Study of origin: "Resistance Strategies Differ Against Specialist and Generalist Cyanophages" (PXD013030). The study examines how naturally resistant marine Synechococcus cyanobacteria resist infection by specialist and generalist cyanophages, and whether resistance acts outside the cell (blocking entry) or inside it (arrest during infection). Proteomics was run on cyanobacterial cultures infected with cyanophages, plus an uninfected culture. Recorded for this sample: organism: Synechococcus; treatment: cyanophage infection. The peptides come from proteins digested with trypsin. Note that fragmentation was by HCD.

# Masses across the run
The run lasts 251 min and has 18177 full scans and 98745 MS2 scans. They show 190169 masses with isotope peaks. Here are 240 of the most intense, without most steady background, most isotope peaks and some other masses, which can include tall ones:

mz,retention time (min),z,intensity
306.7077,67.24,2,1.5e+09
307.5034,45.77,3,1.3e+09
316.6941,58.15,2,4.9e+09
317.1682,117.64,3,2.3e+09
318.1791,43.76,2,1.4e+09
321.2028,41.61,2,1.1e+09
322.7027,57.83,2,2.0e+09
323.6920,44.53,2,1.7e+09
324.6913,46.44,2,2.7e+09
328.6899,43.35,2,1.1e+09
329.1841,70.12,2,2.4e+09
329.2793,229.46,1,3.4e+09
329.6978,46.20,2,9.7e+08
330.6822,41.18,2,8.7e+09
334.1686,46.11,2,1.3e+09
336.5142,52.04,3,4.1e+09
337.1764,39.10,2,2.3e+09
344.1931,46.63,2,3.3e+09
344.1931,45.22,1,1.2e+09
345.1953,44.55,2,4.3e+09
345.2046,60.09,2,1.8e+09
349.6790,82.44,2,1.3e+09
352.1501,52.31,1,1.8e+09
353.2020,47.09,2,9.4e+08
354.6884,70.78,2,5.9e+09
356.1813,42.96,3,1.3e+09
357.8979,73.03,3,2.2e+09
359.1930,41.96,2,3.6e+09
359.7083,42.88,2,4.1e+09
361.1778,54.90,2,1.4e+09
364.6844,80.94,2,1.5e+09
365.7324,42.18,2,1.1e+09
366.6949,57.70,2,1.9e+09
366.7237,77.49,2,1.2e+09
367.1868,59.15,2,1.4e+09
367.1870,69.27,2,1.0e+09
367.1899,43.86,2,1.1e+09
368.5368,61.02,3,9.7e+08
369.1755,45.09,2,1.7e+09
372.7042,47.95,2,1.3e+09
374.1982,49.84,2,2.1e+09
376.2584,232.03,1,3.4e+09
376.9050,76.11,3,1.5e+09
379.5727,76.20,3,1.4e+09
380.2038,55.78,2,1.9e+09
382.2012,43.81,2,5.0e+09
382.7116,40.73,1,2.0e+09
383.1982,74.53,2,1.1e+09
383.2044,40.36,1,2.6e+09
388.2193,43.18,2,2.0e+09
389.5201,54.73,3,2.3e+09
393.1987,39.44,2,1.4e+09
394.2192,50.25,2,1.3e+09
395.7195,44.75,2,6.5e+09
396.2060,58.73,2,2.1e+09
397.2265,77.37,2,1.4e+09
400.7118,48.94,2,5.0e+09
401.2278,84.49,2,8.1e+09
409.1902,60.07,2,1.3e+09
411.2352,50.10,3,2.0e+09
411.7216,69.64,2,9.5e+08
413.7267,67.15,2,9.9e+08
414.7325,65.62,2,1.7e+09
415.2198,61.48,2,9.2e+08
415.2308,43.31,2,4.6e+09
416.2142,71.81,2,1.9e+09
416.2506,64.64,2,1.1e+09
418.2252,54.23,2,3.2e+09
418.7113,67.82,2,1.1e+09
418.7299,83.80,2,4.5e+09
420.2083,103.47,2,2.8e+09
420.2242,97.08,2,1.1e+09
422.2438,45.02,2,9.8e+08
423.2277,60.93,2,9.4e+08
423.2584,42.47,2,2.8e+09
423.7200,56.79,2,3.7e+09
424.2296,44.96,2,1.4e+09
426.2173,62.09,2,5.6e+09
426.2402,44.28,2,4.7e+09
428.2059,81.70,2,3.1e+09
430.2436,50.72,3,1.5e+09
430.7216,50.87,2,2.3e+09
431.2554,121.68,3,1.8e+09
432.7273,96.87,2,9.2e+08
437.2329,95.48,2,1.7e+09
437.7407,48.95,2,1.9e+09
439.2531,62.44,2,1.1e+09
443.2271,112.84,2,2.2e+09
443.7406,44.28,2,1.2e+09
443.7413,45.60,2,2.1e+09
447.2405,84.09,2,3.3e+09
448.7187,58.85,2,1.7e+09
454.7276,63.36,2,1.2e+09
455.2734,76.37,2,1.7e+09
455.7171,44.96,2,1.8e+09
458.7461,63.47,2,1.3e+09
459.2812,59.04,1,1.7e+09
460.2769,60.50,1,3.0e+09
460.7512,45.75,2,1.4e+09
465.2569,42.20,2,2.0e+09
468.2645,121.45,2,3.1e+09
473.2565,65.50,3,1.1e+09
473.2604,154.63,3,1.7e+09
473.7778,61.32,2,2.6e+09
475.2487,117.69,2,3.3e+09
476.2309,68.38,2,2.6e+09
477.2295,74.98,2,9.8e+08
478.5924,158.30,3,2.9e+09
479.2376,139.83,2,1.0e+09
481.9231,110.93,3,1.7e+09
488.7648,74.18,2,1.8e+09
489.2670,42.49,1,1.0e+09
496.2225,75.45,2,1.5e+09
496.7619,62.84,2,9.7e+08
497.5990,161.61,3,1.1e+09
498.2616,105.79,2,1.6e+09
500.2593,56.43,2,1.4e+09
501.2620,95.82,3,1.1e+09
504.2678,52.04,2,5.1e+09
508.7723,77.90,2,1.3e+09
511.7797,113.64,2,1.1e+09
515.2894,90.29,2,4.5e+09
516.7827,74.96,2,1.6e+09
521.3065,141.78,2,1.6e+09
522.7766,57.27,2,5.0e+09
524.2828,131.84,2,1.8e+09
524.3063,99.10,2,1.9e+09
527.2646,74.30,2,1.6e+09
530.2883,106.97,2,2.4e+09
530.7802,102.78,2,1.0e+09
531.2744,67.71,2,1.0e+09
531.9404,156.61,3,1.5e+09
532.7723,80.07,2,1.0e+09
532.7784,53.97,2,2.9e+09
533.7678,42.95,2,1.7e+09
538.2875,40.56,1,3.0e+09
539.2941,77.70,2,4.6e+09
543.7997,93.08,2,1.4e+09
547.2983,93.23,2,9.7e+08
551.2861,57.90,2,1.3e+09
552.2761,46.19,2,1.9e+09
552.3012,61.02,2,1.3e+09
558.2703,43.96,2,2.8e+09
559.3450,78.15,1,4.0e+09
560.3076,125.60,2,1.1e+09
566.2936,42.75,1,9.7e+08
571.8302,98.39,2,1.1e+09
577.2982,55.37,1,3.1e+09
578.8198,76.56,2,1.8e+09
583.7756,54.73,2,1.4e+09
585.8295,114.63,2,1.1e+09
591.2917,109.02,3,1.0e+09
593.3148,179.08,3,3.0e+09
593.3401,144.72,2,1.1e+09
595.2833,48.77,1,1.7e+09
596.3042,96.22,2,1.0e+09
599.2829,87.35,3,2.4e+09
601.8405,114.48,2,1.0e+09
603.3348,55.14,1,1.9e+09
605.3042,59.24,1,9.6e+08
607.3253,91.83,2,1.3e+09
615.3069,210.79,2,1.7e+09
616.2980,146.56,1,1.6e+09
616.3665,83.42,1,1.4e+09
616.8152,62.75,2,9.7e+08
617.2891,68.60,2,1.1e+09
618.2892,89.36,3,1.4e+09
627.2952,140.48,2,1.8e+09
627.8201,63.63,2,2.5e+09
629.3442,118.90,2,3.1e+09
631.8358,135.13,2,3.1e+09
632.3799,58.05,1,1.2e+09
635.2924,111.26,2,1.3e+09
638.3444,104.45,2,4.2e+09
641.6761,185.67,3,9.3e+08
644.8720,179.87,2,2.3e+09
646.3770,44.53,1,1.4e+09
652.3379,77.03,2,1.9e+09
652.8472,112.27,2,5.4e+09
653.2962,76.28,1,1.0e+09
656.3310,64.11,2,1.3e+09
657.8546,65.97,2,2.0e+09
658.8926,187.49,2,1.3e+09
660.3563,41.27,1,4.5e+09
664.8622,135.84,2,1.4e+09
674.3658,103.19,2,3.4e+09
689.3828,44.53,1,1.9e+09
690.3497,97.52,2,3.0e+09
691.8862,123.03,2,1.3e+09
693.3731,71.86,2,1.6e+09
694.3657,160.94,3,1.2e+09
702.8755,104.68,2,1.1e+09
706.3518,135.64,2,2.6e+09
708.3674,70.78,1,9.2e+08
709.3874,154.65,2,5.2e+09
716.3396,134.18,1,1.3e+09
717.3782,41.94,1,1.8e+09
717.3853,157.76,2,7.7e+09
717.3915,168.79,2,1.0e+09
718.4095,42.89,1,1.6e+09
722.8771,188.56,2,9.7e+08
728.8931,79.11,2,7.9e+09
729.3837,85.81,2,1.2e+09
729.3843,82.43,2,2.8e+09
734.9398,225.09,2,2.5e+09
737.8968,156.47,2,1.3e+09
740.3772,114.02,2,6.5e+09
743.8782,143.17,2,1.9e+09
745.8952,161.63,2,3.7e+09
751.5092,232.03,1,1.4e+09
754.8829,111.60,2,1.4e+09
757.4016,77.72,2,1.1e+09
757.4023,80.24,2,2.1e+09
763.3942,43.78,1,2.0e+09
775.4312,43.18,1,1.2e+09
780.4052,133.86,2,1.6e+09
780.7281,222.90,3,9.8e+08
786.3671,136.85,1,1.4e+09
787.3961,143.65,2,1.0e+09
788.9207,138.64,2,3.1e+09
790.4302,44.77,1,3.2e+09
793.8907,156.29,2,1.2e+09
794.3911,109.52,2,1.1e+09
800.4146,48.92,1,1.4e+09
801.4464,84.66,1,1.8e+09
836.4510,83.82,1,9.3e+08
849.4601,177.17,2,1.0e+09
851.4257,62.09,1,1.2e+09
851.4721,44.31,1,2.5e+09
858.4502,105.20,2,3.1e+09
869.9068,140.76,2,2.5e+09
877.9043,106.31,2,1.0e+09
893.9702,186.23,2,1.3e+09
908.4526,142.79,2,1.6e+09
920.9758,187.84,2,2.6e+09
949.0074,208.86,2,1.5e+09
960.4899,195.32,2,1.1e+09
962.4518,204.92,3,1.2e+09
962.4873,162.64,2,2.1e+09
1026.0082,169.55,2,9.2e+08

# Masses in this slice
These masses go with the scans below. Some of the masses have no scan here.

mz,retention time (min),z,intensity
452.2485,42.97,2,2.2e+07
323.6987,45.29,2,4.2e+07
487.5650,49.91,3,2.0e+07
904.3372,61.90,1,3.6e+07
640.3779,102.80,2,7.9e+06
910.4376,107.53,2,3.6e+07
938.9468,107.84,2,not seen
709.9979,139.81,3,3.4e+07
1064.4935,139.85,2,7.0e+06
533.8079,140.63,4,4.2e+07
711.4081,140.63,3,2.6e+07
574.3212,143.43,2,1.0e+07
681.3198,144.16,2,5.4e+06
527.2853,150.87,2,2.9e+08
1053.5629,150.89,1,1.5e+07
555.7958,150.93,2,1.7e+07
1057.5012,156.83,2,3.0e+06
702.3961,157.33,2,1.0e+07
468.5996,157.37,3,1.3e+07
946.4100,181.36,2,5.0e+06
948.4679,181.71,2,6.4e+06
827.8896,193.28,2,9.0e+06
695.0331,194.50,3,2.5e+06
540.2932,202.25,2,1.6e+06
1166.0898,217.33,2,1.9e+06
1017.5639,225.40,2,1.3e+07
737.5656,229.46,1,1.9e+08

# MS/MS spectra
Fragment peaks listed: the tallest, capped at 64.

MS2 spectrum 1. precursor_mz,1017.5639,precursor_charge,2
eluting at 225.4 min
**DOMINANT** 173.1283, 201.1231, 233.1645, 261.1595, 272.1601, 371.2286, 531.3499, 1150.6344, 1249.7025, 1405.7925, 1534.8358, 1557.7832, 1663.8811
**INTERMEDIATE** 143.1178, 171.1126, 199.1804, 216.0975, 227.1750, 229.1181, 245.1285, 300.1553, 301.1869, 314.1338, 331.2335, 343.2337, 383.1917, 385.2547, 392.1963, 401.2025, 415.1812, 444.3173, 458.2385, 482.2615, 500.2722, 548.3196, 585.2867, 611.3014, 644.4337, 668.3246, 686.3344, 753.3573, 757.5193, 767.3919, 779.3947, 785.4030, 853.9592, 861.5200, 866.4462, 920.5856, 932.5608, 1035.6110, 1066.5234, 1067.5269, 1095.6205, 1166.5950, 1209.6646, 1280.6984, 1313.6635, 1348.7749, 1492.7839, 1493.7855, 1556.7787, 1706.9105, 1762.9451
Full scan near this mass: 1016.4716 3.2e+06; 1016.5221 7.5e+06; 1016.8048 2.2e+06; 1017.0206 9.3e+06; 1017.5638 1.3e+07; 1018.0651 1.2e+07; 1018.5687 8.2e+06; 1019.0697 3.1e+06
Sequence: TVAVEEGVVDDYLLSLALK
How sure: strong
Other contenders: n/a
Fragment assignments:
143.1178  internal-VA-CO
171.1126  internal-VA
173.1283  a2
199.1804  internal-LL-CO
201.1231  b2
227.1750  internal-LL
229.1181  internal-VE
272.1601  b3
300.1553  internal-AVE
331.2335  y3
343.2337  a4
371.2286  b4
415.1812  internal-VEEG
444.3173  y4
482.2615  b5-H2O
500.2722  b5
531.3499  y5
611.3014  b6-H2O
644.4337  y6
668.3246  b7-H2O
686.3344  b7
757.5193  y7
767.3919  b8-H2O
785.4030  b8
920.5856  y8
1035.6110  y9
1150.6344  y10
1249.7025  y11
1348.7749  y12
1405.7925  y13
1534.8358  y14
1663.8811  y15
1762.9451  y16

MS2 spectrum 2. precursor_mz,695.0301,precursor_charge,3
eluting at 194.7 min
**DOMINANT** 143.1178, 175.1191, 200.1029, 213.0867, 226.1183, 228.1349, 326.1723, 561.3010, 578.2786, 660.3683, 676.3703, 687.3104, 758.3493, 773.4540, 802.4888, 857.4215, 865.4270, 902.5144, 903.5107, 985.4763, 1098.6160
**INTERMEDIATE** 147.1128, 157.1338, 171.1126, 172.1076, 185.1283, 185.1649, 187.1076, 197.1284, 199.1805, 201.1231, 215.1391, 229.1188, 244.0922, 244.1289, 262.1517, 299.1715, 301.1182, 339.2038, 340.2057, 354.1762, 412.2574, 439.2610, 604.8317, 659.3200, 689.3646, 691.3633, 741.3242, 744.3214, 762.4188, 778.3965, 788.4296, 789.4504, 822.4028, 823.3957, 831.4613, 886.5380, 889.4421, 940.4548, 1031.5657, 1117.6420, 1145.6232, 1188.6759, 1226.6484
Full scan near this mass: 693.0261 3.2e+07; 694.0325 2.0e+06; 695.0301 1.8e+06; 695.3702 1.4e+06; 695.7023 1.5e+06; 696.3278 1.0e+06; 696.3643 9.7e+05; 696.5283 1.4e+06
Sequence: (cam)-LGAIC(cam)DAVQPDLIVGIESR
How sure: strong
Other contenders: n/a
Fragment assignments:
143.1178  a1
157.1338  internal-AI-CO
171.1126  b1
175.1191  y1
185.1283  internal-AI
201.1231  internal-DL-CO
213.0867  internal-PD
226.1183  internal-QP
228.1349  b2
229.1188  internal-DL
244.1289  y4-NH3 2+
262.1517  y2
299.1715  b3
326.1723  internal-PDL
412.2574  b4
561.3010  y5
604.8317  y11-H2O 2+
659.3200  a6
660.3683  y6
687.3104  b6
689.3646  parent-NH3 3+
758.3493  b7
773.4540  y7
857.4215  b8
886.5380  y8
985.4763  b9
1098.6160  y10

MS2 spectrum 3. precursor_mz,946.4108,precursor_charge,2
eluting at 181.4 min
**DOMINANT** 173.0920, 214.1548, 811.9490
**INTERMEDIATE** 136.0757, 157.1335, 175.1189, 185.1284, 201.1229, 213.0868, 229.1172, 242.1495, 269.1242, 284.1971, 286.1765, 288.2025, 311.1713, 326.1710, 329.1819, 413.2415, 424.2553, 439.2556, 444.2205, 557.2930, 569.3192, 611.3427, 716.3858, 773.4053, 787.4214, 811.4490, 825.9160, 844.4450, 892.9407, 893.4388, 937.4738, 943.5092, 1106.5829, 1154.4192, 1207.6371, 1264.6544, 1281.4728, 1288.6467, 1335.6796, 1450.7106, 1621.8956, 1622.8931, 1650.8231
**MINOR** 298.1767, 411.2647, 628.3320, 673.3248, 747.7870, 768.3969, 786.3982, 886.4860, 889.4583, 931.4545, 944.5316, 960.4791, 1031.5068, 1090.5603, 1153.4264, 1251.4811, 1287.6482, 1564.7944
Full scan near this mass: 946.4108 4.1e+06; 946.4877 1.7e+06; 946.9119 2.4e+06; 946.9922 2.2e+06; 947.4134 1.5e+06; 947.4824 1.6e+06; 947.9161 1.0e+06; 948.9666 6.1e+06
Sequence: AIVELSDEQDQPDLLPG, carrying an iron(III) ion in place of three protons (+52.911 Da) at an undetermined site
How sure: weak
Other contenders: n/a
Fragment assignments:
157.1335  a2
173.0920  y2
185.1284  b2
284.1971  b3
286.1765  y3
326.1710  internal-PDL
413.2415  b4
439.2556  internal-PDLL
611.3427  y6
1153.4264  b10
1281.4728  b11

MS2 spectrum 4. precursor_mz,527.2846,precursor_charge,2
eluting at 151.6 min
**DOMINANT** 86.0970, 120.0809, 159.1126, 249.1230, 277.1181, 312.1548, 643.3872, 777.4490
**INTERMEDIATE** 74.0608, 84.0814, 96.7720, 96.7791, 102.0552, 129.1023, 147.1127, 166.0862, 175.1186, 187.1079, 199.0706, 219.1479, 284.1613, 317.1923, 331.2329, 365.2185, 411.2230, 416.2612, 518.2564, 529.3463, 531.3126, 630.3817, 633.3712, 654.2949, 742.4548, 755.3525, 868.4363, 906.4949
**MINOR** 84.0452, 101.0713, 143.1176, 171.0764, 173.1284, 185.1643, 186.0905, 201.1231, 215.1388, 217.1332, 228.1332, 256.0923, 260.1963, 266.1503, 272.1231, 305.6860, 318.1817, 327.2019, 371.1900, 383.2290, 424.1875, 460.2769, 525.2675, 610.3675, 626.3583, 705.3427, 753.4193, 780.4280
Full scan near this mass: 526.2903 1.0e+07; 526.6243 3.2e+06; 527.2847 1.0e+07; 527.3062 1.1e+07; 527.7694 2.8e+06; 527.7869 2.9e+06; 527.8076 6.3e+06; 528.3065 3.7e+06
Sequence: FEFVAEAIK
How sure: very strong
Other contenders: n/a
Fragment assignments:
84.0452  imm. E-H2O
84.0814  imm. K-NH3
86.0970  imm. L/I
102.0552  imm. E
120.0809  imm. F
129.1023  y1-H2O
147.1127  y1
249.1230  a2
260.1963  y2
272.1231  internal-AEA
277.1181  b2
318.1817  internal-FVA
331.2329  y3
371.1900  internal-VAEA
424.1875  b3
460.2769  y4
531.3126  y5
630.3817  y6
777.4490  y7
906.4949  y8

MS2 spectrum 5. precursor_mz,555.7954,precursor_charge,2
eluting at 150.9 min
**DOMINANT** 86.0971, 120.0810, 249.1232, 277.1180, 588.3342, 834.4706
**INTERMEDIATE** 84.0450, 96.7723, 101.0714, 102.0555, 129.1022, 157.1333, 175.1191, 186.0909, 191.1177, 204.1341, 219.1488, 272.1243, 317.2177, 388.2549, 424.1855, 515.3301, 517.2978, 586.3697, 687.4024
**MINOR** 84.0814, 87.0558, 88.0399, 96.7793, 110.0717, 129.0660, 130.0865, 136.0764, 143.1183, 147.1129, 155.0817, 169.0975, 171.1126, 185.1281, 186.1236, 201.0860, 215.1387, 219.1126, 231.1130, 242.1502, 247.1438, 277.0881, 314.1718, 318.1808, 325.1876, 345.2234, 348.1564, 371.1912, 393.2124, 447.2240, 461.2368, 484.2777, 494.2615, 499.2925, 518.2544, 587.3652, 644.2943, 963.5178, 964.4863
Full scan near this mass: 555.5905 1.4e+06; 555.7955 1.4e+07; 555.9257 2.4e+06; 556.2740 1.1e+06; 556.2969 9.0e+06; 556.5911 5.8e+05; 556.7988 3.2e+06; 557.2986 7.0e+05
Sequence: no confident match

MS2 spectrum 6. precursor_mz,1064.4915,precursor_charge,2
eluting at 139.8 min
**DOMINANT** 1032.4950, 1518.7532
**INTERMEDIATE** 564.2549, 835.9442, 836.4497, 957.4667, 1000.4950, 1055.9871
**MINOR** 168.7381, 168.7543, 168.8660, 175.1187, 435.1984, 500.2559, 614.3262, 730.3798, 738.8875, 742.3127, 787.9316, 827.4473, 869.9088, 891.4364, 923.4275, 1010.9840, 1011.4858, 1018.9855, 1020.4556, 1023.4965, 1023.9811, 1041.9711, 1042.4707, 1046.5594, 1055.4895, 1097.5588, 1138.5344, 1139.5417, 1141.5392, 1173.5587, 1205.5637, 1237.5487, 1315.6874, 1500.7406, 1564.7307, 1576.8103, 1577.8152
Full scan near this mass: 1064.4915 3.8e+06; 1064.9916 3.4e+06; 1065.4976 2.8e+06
Sequence: YRDM(ox)LVEAGADVLDNQM(ox)R
How sure: strong
Other contenders: n/a
Fragment assignments:
175.1187  y1
435.1984  b3
500.2559  y4-CH4SO
564.2549  y4
891.4364  y7
923.4275  b7
1032.4950  parent-CH4SO 2+
1055.4895  parent-H2O 2+
1055.9871  parent-NH3 2+
1173.5587  b11-CH4SO
1205.5637  y11
1237.5487  b11
1500.7406  b14-CH4SO
1564.7307  b14

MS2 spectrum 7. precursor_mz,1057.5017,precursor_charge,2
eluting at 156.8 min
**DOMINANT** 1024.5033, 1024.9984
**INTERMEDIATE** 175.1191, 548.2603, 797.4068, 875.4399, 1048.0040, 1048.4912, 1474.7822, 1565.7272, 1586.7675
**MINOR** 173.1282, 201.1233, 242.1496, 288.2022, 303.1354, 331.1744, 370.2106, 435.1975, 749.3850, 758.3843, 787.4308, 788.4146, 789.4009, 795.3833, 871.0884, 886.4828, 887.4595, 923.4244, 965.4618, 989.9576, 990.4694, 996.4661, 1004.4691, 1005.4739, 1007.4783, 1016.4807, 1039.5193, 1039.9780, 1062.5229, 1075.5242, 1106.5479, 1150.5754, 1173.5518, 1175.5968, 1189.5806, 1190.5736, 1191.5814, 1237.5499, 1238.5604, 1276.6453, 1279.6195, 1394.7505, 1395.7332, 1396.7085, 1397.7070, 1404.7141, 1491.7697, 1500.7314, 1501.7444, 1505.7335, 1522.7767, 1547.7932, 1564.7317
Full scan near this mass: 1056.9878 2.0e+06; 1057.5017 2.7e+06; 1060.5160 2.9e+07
Sequence: YRDM(ox)LVEAGADVLDNQMR selected as M+2
How sure: strong
Other contenders: n/a
Fragment assignments:
175.1191  y1
435.1975  b3
548.2603  y4
875.4399  y7
923.4244  b7
990.4694  y8
1024.5033  parent-CH4SO 2+
1024.9984  parent-CH4SO 2+ iso1
1173.5518  b11-CH4SO
1237.5499  b11
1238.5604  b11 iso1
1500.7314  b14-CH4SO
1501.7444  b14-CH4SO iso1
1564.7317  b14
1565.7272  b14 iso1

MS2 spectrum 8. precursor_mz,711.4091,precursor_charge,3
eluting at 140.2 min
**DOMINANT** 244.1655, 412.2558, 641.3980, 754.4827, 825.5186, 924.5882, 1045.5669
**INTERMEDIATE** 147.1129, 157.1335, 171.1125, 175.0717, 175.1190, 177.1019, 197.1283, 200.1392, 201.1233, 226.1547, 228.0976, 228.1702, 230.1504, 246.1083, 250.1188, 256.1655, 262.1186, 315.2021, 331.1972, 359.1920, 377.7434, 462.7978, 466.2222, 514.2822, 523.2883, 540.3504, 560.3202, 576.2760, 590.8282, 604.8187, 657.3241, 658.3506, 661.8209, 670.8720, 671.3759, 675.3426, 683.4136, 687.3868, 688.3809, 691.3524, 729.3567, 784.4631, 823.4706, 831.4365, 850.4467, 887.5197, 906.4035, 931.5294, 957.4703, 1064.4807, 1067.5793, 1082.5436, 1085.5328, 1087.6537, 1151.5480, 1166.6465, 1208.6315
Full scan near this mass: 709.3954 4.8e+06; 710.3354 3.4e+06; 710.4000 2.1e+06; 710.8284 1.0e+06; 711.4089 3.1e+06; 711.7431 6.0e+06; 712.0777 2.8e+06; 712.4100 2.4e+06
Sequence: SSAIKPVTFNYVALTKPAPK
How sure: very strong
Other contenders: n/a
Fragment assignments:
147.1129  y1
171.1125  internal-VA
175.0717  b2
197.1283  internal-PV
201.1233  internal-VT
226.1547  y2-H2O
228.0976  b3-H2O
230.1504  internal-TK
244.1655  y2
246.1083  b3
262.1186  internal-FN
315.2021  y3
331.1972  a4
359.1920  b4
377.7434  y7 2+
412.2558  y4
462.7978  y9 2+
514.2822  b10-H2O 2+
523.2883  b10 2+
540.3504  y5
604.8187  b11 2+
641.3980  y6
683.4136  b7
754.4827  y7
784.4631  b8
823.4706  y15 2+
825.5186  y8
887.5197  y16 2+
924.5882  y9
931.5294  b9
1045.5669  b10
1087.6537  y10
1208.6315  b11

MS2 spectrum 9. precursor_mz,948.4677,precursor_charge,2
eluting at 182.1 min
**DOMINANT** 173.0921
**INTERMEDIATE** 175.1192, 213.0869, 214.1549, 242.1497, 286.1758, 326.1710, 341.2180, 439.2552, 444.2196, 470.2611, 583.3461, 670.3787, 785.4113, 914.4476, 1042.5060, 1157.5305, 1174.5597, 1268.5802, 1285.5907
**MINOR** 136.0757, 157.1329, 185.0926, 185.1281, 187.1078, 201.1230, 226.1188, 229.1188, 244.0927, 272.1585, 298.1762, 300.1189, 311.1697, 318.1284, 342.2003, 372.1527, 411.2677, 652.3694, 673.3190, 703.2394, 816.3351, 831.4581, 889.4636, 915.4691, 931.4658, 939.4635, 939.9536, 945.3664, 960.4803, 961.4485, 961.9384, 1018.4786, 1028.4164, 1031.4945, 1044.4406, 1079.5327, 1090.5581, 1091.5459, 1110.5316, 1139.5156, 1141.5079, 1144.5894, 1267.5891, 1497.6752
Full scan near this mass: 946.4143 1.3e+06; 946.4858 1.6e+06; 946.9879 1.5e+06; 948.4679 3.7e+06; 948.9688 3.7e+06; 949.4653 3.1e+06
Sequence: (cam)-AIVELSDEQDQPDLLPG
How sure: moderate
Other contenders: n/a
Fragment assignments:
173.0921  y2
185.0926  internal-PD-CO
201.1230  internal-LS
213.0869  internal-PD
214.1549  a2
226.1188  internal-QP
229.1188  internal-VE
242.1497  b2
244.0927  internal-QD
286.1758  y3
326.1710  internal-PDL
341.2180  b3
342.2003  internal-IVE
372.1527  internal-QDQ
439.2552  internal-PDLL
470.2611  b4
583.3461  b5
652.3694  b6-H2O
670.3787  b6
785.4113  b7
914.4476  b8
939.4635  parent-H2O 2+
939.9536  parent-NH3 2+
1042.5060  b9
1139.5156  b10-H2O
1157.5305  b10
1267.5891  b11-H2O
1285.5907  b11
1497.6752  b13

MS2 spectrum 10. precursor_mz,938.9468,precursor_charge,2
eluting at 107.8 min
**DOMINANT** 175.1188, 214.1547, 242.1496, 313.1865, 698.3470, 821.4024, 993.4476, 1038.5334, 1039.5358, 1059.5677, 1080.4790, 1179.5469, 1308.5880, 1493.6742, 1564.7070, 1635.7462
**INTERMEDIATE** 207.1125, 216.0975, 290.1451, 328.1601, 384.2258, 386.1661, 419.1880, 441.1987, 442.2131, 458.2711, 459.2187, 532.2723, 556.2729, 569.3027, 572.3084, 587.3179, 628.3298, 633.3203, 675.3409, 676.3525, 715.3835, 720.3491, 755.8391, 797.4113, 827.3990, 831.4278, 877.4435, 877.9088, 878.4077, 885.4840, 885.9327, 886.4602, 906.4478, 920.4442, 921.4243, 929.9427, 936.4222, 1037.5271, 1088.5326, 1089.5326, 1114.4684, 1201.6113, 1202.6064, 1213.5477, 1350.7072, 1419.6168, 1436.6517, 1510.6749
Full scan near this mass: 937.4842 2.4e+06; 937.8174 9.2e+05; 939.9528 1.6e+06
Sequence: (cam)-ALAAGQEVSGDTSTLEDR
How sure: moderate
Other contenders: n/a
Fragment assignments:
175.1188  y1
214.1547  a2
242.1496  b2
290.1451  y2
313.1865  b3
328.1601  internal-AAGQ
384.2258  b4
386.1661  internal-AGQE
419.1880  y3
532.2723  y4
569.3027  b6
633.3203  y5
698.3470  b7
720.3491  y6
797.4113  b8
821.4024  y7
929.9427  parent-H2O 2+
936.4222  y8
993.4476  y9
1080.4790  y10
1179.5469  y11
1308.5880  y12
1419.6168  y13-NH3
1436.6517  y13
1493.6742  y14
1564.7070  y15
1635.7462  y16

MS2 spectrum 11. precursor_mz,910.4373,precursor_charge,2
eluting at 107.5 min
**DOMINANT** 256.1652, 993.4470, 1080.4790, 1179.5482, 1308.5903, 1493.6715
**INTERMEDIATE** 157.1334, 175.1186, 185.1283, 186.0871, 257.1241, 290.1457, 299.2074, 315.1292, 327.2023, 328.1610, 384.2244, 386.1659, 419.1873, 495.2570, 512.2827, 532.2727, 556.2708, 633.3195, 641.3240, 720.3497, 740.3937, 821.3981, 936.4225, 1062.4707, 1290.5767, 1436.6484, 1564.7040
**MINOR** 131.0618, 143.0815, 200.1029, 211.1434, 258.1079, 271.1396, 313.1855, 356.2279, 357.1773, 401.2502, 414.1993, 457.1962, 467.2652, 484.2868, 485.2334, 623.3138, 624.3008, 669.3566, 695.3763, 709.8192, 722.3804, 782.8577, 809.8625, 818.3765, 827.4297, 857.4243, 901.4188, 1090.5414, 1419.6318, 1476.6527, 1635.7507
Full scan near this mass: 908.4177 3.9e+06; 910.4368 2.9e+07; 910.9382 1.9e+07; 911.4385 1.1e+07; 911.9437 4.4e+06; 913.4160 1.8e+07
Sequence: ALAAGQEVSGDTSTLEDR
How sure: very strong
Other contenders: n/a
Fragment assignments:
143.0815  internal-AA
157.1334  a2
175.1186  y1
185.1283  b2
186.0871  internal-GQ
200.1029  internal-AAG
256.1652  b3
257.1241  internal-AGQ
258.1079  internal-QE
290.1457  y2
299.2074  a4
313.1855  internal-LAAG
315.1292  internal-GQE
327.2023  b4
328.1610  internal-AAGQ
356.2279  a5
357.1773  internal-QEV
384.2244  b5
386.1659  internal-AGQE
414.1993  internal-GQEV
419.1873  y3
484.2868  a6
495.2570  b6-NH3
512.2827  b6
532.2727  y4
623.3138  b7-H2O
624.3008  b7-NH3
633.3195  y5
641.3240  b7
709.8192  y13-H2O 2+
720.3497  y6
722.3804  b8-H2O
740.3937  b8
782.8577  y15 2+
809.8625  y16-NH3 2+
818.3765  y16 2+
821.3981  y7
827.4297  b9
936.4225  y8
993.4470  y9
1062.4707  y10-H2O
1080.4790  y10
1179.5482  y11
1290.5767  y12-H2O
1308.5903  y12
1419.6318  y13-NH3
1436.6484  y13
1476.6527  y14-NH3
1493.6715  y14
1564.7040  y15
1635.7507  y16

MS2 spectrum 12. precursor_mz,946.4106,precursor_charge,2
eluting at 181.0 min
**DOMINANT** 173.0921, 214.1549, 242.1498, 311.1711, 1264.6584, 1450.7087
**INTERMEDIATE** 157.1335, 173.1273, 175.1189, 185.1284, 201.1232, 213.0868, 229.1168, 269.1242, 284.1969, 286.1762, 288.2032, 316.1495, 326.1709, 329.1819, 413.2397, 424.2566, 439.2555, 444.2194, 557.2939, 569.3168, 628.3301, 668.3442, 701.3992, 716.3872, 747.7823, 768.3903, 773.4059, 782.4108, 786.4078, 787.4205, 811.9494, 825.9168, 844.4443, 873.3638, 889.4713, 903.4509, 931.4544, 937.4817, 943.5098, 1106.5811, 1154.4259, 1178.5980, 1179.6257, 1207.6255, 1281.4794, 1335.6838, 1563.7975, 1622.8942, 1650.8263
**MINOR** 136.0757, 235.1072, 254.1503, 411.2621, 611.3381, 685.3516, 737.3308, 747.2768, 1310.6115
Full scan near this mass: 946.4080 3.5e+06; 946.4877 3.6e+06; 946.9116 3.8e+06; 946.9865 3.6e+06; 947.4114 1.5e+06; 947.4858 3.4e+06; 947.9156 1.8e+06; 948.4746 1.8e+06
Sequence: AIVELSDEQDQPDLLPG plus an iron(III) ion in place of three protons (+52.911 Da), site not determined
How sure: weak
Other contenders: n/a
Fragment assignments:
157.1335  a2
173.0921  y2
185.1284  b2
284.1969  b3
286.1762  y3
326.1709  internal-PDL
413.2397  b4
439.2555  internal-PDLL
611.3381  y6
1281.4794  b11

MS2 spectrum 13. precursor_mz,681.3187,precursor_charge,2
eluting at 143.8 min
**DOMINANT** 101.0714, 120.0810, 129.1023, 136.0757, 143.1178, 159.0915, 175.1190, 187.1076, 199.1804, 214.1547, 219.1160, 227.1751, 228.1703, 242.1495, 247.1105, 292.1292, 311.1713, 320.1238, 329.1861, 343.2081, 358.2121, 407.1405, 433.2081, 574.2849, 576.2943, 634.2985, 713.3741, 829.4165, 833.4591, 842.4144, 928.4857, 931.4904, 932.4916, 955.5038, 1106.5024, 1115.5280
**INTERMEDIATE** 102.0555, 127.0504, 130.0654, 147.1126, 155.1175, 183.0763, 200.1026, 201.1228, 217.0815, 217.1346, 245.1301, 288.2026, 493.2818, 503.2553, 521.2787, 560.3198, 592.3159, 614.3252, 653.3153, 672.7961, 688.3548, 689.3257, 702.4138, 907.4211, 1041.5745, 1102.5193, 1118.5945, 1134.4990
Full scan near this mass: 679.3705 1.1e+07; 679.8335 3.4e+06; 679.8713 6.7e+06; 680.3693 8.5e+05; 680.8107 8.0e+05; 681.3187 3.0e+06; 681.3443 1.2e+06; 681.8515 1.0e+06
Sequence: M(ox)VC(cam)LEPWTGPR
How sure: very strong
Other contenders: n/a
Fragment assignments:
102.0555  imm. E
159.0915  imm. W
175.1190  y1
219.1160  a2
247.1105  b2
407.1405  b3
713.3741  y6
842.4144  y7
955.5038  y8
1115.5280  y9

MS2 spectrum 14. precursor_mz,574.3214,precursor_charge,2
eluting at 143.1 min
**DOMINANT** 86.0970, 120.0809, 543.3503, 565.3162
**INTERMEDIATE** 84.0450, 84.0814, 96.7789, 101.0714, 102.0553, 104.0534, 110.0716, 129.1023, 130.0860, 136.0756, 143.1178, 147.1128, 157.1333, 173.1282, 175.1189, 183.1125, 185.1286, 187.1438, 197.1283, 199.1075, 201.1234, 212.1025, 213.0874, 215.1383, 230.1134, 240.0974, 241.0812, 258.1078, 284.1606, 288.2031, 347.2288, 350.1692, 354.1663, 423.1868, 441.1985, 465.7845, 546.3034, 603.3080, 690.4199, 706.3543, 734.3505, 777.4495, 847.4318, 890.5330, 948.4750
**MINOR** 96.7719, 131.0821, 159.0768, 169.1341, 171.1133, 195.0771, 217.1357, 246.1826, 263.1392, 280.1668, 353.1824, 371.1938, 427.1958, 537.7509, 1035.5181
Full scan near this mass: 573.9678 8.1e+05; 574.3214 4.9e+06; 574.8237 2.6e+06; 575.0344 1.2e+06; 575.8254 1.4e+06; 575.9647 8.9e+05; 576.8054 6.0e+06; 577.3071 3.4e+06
Sequence: QELSFPVTVK
How sure: very strong
Other contenders: n/a
Fragment assignments:
84.0450  imm. E-H2O
84.0814  imm. K-NH3
86.0970  imm. L/I
101.0714  a1
102.0553  imm. E
120.0809  imm. F
129.1023  y1-H2O
130.0860  y1-NH3
147.1128  y1
169.1341  internal-PV-CO
173.1282  internal-LS-CO
183.1125  internal-LS-H2O
197.1283  internal-PV
201.1234  internal-LS
230.1134  a2
240.0974  b2-H2O
241.0812  b2-NH3
246.1826  y2
258.1078  b2
347.2288  y3
353.1824  b3-H2O
354.1663  b3-NH3
371.1938  b3
441.1985  b4-NH3
543.3503  y5
565.3162  parent-H2O 2+
690.4199  y6
777.4495  y7
890.5330  y8

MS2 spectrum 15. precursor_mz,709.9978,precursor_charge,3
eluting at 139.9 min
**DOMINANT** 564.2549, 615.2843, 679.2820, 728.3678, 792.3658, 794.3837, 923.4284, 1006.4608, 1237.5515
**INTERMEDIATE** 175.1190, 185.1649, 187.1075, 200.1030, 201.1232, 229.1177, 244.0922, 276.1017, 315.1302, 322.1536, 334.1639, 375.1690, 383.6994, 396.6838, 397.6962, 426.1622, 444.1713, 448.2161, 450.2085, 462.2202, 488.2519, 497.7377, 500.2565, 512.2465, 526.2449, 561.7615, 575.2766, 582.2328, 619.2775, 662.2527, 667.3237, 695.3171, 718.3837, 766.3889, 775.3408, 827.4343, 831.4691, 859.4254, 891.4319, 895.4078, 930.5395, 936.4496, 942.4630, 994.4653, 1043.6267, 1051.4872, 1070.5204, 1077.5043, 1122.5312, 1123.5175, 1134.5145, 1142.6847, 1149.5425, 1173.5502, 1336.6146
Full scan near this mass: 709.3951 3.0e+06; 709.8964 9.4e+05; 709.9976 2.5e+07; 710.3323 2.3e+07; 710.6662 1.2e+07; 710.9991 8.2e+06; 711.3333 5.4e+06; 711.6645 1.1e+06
The same neutral mass as scan 6, in a different charge state and at about the same time. The peaks in common include scan 6's b7, b11, y1, y4 and y7.
Sequence: YRDM(ox)LVEAGADVLDNQM(ox)R
How sure: very strong
Other contenders: n/a
Fragment assignments:
175.1190  y1
200.1030  internal-AGA
201.1232  internal-VE-CO
229.1177  internal-VE
244.0922  internal-GAD
315.1302  internal-AGAD
322.1536  y2
396.6838  y6 2+
397.6962  b6 2+
450.2085  y3
462.2202  b7 2+
497.7377  b8 2+
500.2565  y4-CH4SO
526.2449  b9 2+
561.7615  b10 2+
564.2549  y4
582.2328  b4
615.2843  y5-CH4SO
619.2775  b11 2+
662.2527  y5-NH3
667.3237  a5
679.2820  y5
695.3171  b5
728.3678  y6-CH4SO
766.3889  a6
775.3408  y6-NH3
792.3658  y6
794.3837  b6
827.4343  y7-CH4SO
859.4254  b7-CH4SO
891.4319  y7
895.4078  b16-NH3 2+
923.4284  b7
942.4630  y8-CH4SO
994.4653  b8
1006.4608  y8
1051.4872  b9
1070.5204  y10-CH4SO
1077.5043  y9
1122.5312  b10
1134.5145  y10
1173.5502  b11-CH4SO
1237.5515  b11
1336.6146  b12
Looks chimeric with: M(ox)QVLVLGGTGTLGR, 2+, precursor 709.40. Ions: b2 276.1017, b3 375.1690, b4 488.2519, y8 718.3837, y9 831.4691, y10 930.5395, y12 1142.6847

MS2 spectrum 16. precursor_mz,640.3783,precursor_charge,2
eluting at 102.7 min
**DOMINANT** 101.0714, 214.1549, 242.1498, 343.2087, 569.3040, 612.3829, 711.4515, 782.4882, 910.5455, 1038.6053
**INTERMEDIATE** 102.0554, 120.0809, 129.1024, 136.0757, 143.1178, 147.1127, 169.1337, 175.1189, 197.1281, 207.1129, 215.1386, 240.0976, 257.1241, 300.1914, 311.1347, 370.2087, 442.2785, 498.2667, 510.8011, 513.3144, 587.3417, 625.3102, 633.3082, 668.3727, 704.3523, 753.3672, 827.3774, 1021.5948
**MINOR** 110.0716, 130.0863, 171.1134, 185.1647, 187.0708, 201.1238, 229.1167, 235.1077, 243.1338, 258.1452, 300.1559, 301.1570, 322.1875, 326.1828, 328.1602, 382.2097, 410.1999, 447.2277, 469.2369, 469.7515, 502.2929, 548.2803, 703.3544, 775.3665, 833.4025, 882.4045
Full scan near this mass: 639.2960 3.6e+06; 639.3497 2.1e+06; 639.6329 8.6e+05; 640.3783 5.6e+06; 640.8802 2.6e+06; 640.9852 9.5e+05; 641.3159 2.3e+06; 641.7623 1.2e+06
Sequence: (cam)-AIQQAVVAVPAR
How sure: moderate
Other contenders: n/a
Fragment assignments:
101.0714  a1
143.1178  internal-AV-CO
169.1337  internal-VP-CO
171.1134  internal-AV
175.1189  y1
197.1281  internal-VP
214.1549  a2
242.1498  b2
257.1241  internal-QQ
326.1828  y3-NH3
328.1602  internal-QQA
343.2087  y3
370.2087  b3
442.2785  y4
498.2667  b4
513.3144  y5
569.3040  b5
612.3829  y6
668.3727  b6
711.4515  y7
782.4882  y8
910.5455  y9
1038.6053  y10

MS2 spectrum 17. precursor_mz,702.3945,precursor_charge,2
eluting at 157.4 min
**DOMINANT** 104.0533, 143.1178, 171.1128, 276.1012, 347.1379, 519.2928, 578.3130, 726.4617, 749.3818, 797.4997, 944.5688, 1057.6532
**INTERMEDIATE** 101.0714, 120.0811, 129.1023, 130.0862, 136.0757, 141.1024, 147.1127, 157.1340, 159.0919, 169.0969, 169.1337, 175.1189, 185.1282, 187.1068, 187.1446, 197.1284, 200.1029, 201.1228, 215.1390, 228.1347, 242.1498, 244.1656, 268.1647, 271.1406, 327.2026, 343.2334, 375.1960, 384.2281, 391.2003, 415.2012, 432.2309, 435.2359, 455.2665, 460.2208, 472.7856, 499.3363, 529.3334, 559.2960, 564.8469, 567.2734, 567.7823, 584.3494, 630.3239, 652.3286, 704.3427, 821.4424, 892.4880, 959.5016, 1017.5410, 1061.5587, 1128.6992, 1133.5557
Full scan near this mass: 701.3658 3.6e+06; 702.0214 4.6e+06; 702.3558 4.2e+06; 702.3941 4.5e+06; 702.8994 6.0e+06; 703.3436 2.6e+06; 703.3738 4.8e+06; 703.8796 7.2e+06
Sequence: SGMALFANLRPVK
How sure: very strong
Other contenders: n/a
Fragment assignments:
104.0533  imm. M
120.0811  imm. F
129.1023  y1-H2O
130.0862  y1-NH3
147.1127  y1
157.1340  internal-AL-CO
169.1337  internal-PV-CO
185.1282  internal-AL
197.1284  internal-PV
228.1347  internal-NL
276.1012  b3
343.2334  y3
347.1379  b4
432.2309  a5
460.2208  b5
472.7856  y8 2+
499.3363  y4
529.3334  y9 2+
564.8469  y10 2+
726.4617  y6
797.4997  y7
944.5688  y8
1057.6532  y9
1061.5587  b10
1128.6992  y10
Looks chimeric with: GAAAALASATIDADGVPSGYTPK, 3+, precursor 702.02. Ions: b3 200.1029, y2 244.1656, b4 271.1406, y6 652.3286, y7 749.3818

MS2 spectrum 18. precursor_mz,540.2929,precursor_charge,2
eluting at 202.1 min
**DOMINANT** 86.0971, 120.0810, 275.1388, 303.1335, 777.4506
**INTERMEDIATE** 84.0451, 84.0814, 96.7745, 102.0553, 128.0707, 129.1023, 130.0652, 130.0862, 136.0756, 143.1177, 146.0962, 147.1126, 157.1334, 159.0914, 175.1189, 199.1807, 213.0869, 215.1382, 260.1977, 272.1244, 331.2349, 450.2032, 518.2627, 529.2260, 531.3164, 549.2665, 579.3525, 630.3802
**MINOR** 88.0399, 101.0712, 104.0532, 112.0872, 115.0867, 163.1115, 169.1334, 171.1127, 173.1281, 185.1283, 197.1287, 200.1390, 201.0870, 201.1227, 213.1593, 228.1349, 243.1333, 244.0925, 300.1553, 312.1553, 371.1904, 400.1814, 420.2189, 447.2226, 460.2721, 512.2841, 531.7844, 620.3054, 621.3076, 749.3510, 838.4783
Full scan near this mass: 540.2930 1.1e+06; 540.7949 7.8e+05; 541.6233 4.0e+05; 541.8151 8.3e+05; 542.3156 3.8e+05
Against scan 4, the neutral mass is about 26.02 Da heavier. Recurring here: scan 4's y1, y2, y3, y4, y5, y6 and y7. Moved by the same mass: that scan's b2 to 303.1335, b3 to 450.2032.
Sequence: (+26)-FEFVAEAIK
How sure: moderate
Other contenders: n/a
Fragment assignments:
84.0451  imm. E-H2O
84.0814  imm. K-NH3
86.0971  imm. L/I
102.0553  imm. E
120.0810  imm. F
129.1023  y1-H2O
130.0862  y1-NH3
143.1177  internal-VA-CO
146.0962  a1
147.1126  y1
157.1334  internal-AI-CO
171.1127  internal-VA
185.1283  internal-AI
201.0870  internal-AE
260.1977  y2
272.1244  internal-AEA
275.1388  a2
300.1553  internal-VAE
303.1335  b2
331.2349  y3
371.1904  internal-VAEA
447.2226  internal-EFVA
450.2032  b3
460.2721  y4
531.3164  y5
531.7844  parent-NH3 2+
549.2665  b4
620.3054  b5
630.3802  y6
749.3510  b6
777.4506  y7

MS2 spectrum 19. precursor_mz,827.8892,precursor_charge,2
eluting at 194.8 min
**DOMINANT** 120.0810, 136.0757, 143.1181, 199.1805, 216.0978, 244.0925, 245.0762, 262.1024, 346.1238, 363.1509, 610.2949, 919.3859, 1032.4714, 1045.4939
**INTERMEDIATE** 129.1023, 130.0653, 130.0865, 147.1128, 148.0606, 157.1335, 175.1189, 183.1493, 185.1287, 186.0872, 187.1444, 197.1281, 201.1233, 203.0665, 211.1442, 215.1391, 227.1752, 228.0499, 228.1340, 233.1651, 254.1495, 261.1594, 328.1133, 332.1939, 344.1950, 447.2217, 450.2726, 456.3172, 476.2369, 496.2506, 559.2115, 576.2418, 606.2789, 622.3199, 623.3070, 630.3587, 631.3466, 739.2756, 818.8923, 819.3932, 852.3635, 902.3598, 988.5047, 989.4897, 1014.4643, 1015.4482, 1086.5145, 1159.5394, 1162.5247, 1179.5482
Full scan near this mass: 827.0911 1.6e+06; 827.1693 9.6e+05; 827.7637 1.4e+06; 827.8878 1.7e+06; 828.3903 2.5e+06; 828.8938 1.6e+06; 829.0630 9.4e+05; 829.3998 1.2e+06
Sequence: AGDFNANSAAIFLTNE
How sure: very strong
Other contenders: n/a
Fragment assignments:
120.0810  imm. F
148.0606  y1
157.1335  internal-AI-CO
185.1287  internal-AI
186.0872  internal-NA
187.1444  internal-LT-CO
197.1281  internal-LT-H2O
215.1391  internal-LT
216.0978  a3
233.1651  internal-IF-CO
244.0925  b3
245.0762  y2-NH3
261.1594  internal-IF
262.1024  y2
346.1238  y3-NH3
363.1509  y3
476.2369  y4
559.2115  b6-NH3
576.2418  b6
606.2789  y5-NH3
623.3070  y5
818.8923  parent-H2O 2+
819.3932  parent-H2O 2+ iso1
902.3598  b10-NH3
919.3859  b10
1014.4643  b11-H2O
1015.4482  b11-NH3
1032.4714  b11
1162.5247  b12-NH3
1179.5482  b12

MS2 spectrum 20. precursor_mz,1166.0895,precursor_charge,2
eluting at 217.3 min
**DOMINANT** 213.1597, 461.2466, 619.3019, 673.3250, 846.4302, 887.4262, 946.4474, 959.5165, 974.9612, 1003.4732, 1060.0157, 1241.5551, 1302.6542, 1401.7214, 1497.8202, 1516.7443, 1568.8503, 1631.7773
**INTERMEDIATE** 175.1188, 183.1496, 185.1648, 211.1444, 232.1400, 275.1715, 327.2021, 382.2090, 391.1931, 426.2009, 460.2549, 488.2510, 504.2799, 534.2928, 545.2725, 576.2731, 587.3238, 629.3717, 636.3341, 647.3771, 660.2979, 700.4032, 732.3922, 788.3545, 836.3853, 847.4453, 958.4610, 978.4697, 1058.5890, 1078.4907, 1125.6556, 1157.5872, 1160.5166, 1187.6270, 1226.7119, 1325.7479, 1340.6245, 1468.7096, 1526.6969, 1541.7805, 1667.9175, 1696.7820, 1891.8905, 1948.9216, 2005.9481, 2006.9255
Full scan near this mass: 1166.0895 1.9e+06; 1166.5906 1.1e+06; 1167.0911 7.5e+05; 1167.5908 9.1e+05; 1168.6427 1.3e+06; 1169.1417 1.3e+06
Sequence: IVLGGPYN(deam)DVDEVLNLDLSER
How sure: very strong
Other contenders: n/a
Fragment assignments:
175.1188  y1
185.1648  a2
213.1597  b2
327.2021  internal-VLN
391.1931  y3
504.2799  y4
619.3019  y5
700.4032  b7
732.3922  y6
846.4302  y7
946.4474  y16 2+
959.5165  y8
974.9612  y17 2+
1003.4732  y18 2+
1058.5890  y9
1060.0157  y19 2+
1157.5872  parent-NH3 2+
1187.6270  y10
1302.6542  y11
1401.7214  y12
1468.7096  b14-NH3
1516.7443  y13
1631.7773  y14
1891.8905  y16
1948.9216  y17
2005.9481  y18

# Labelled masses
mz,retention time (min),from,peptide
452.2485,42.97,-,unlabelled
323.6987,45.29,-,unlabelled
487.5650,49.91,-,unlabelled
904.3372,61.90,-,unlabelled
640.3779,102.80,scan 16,(cam)-AIQQAVVAVPAR (uncertain)
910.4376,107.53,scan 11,ALAAGQEVSGDTSTLEDR
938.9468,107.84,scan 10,(cam)-ALAAGQEVSGDTSTLEDR (uncertain)
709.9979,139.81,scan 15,YRDM(ox)LVEAGADVLDNQM(ox)R
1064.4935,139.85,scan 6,YRDM(ox)LVEAGADVLDNQM(ox)R
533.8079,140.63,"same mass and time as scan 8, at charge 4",SSAIKPVTFNYVALTKPAPK
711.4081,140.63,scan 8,SSAIKPVTFNYVALTKPAPK
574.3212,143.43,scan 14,QELSFPVTVK
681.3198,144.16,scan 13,M(ox)VC(cam)LEPWTGPR
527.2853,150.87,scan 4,FEFVAEAIK
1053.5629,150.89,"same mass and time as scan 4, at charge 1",FEFVAEAIK
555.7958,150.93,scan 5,unlabelled
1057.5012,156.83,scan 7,YRDM(ox)LVEAGADVLDNQMR selected as M+2
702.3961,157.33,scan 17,SGMALFANLRPVK
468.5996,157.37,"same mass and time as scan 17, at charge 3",SGMALFANLRPVK
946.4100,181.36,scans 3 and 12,"AIVELSDEQDQPDLLPG and an iron(III) ion in place of three protons (+52.911 Da), position not fixed by the fragments (only a guess)"
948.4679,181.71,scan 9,(cam)-AIVELSDEQDQPDLLPG (uncertain)
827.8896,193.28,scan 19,AGDFNANSAAIFLTNE
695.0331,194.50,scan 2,(cam)-LGAIC(cam)DAVQPDLIVGIESR
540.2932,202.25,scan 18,(+26)-FEFVAEAIK (uncertain)
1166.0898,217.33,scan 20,IVLGGPYN(deam)DVDEVLNLDLSER
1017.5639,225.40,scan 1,TVAVEEGVVDDYLLSLALK
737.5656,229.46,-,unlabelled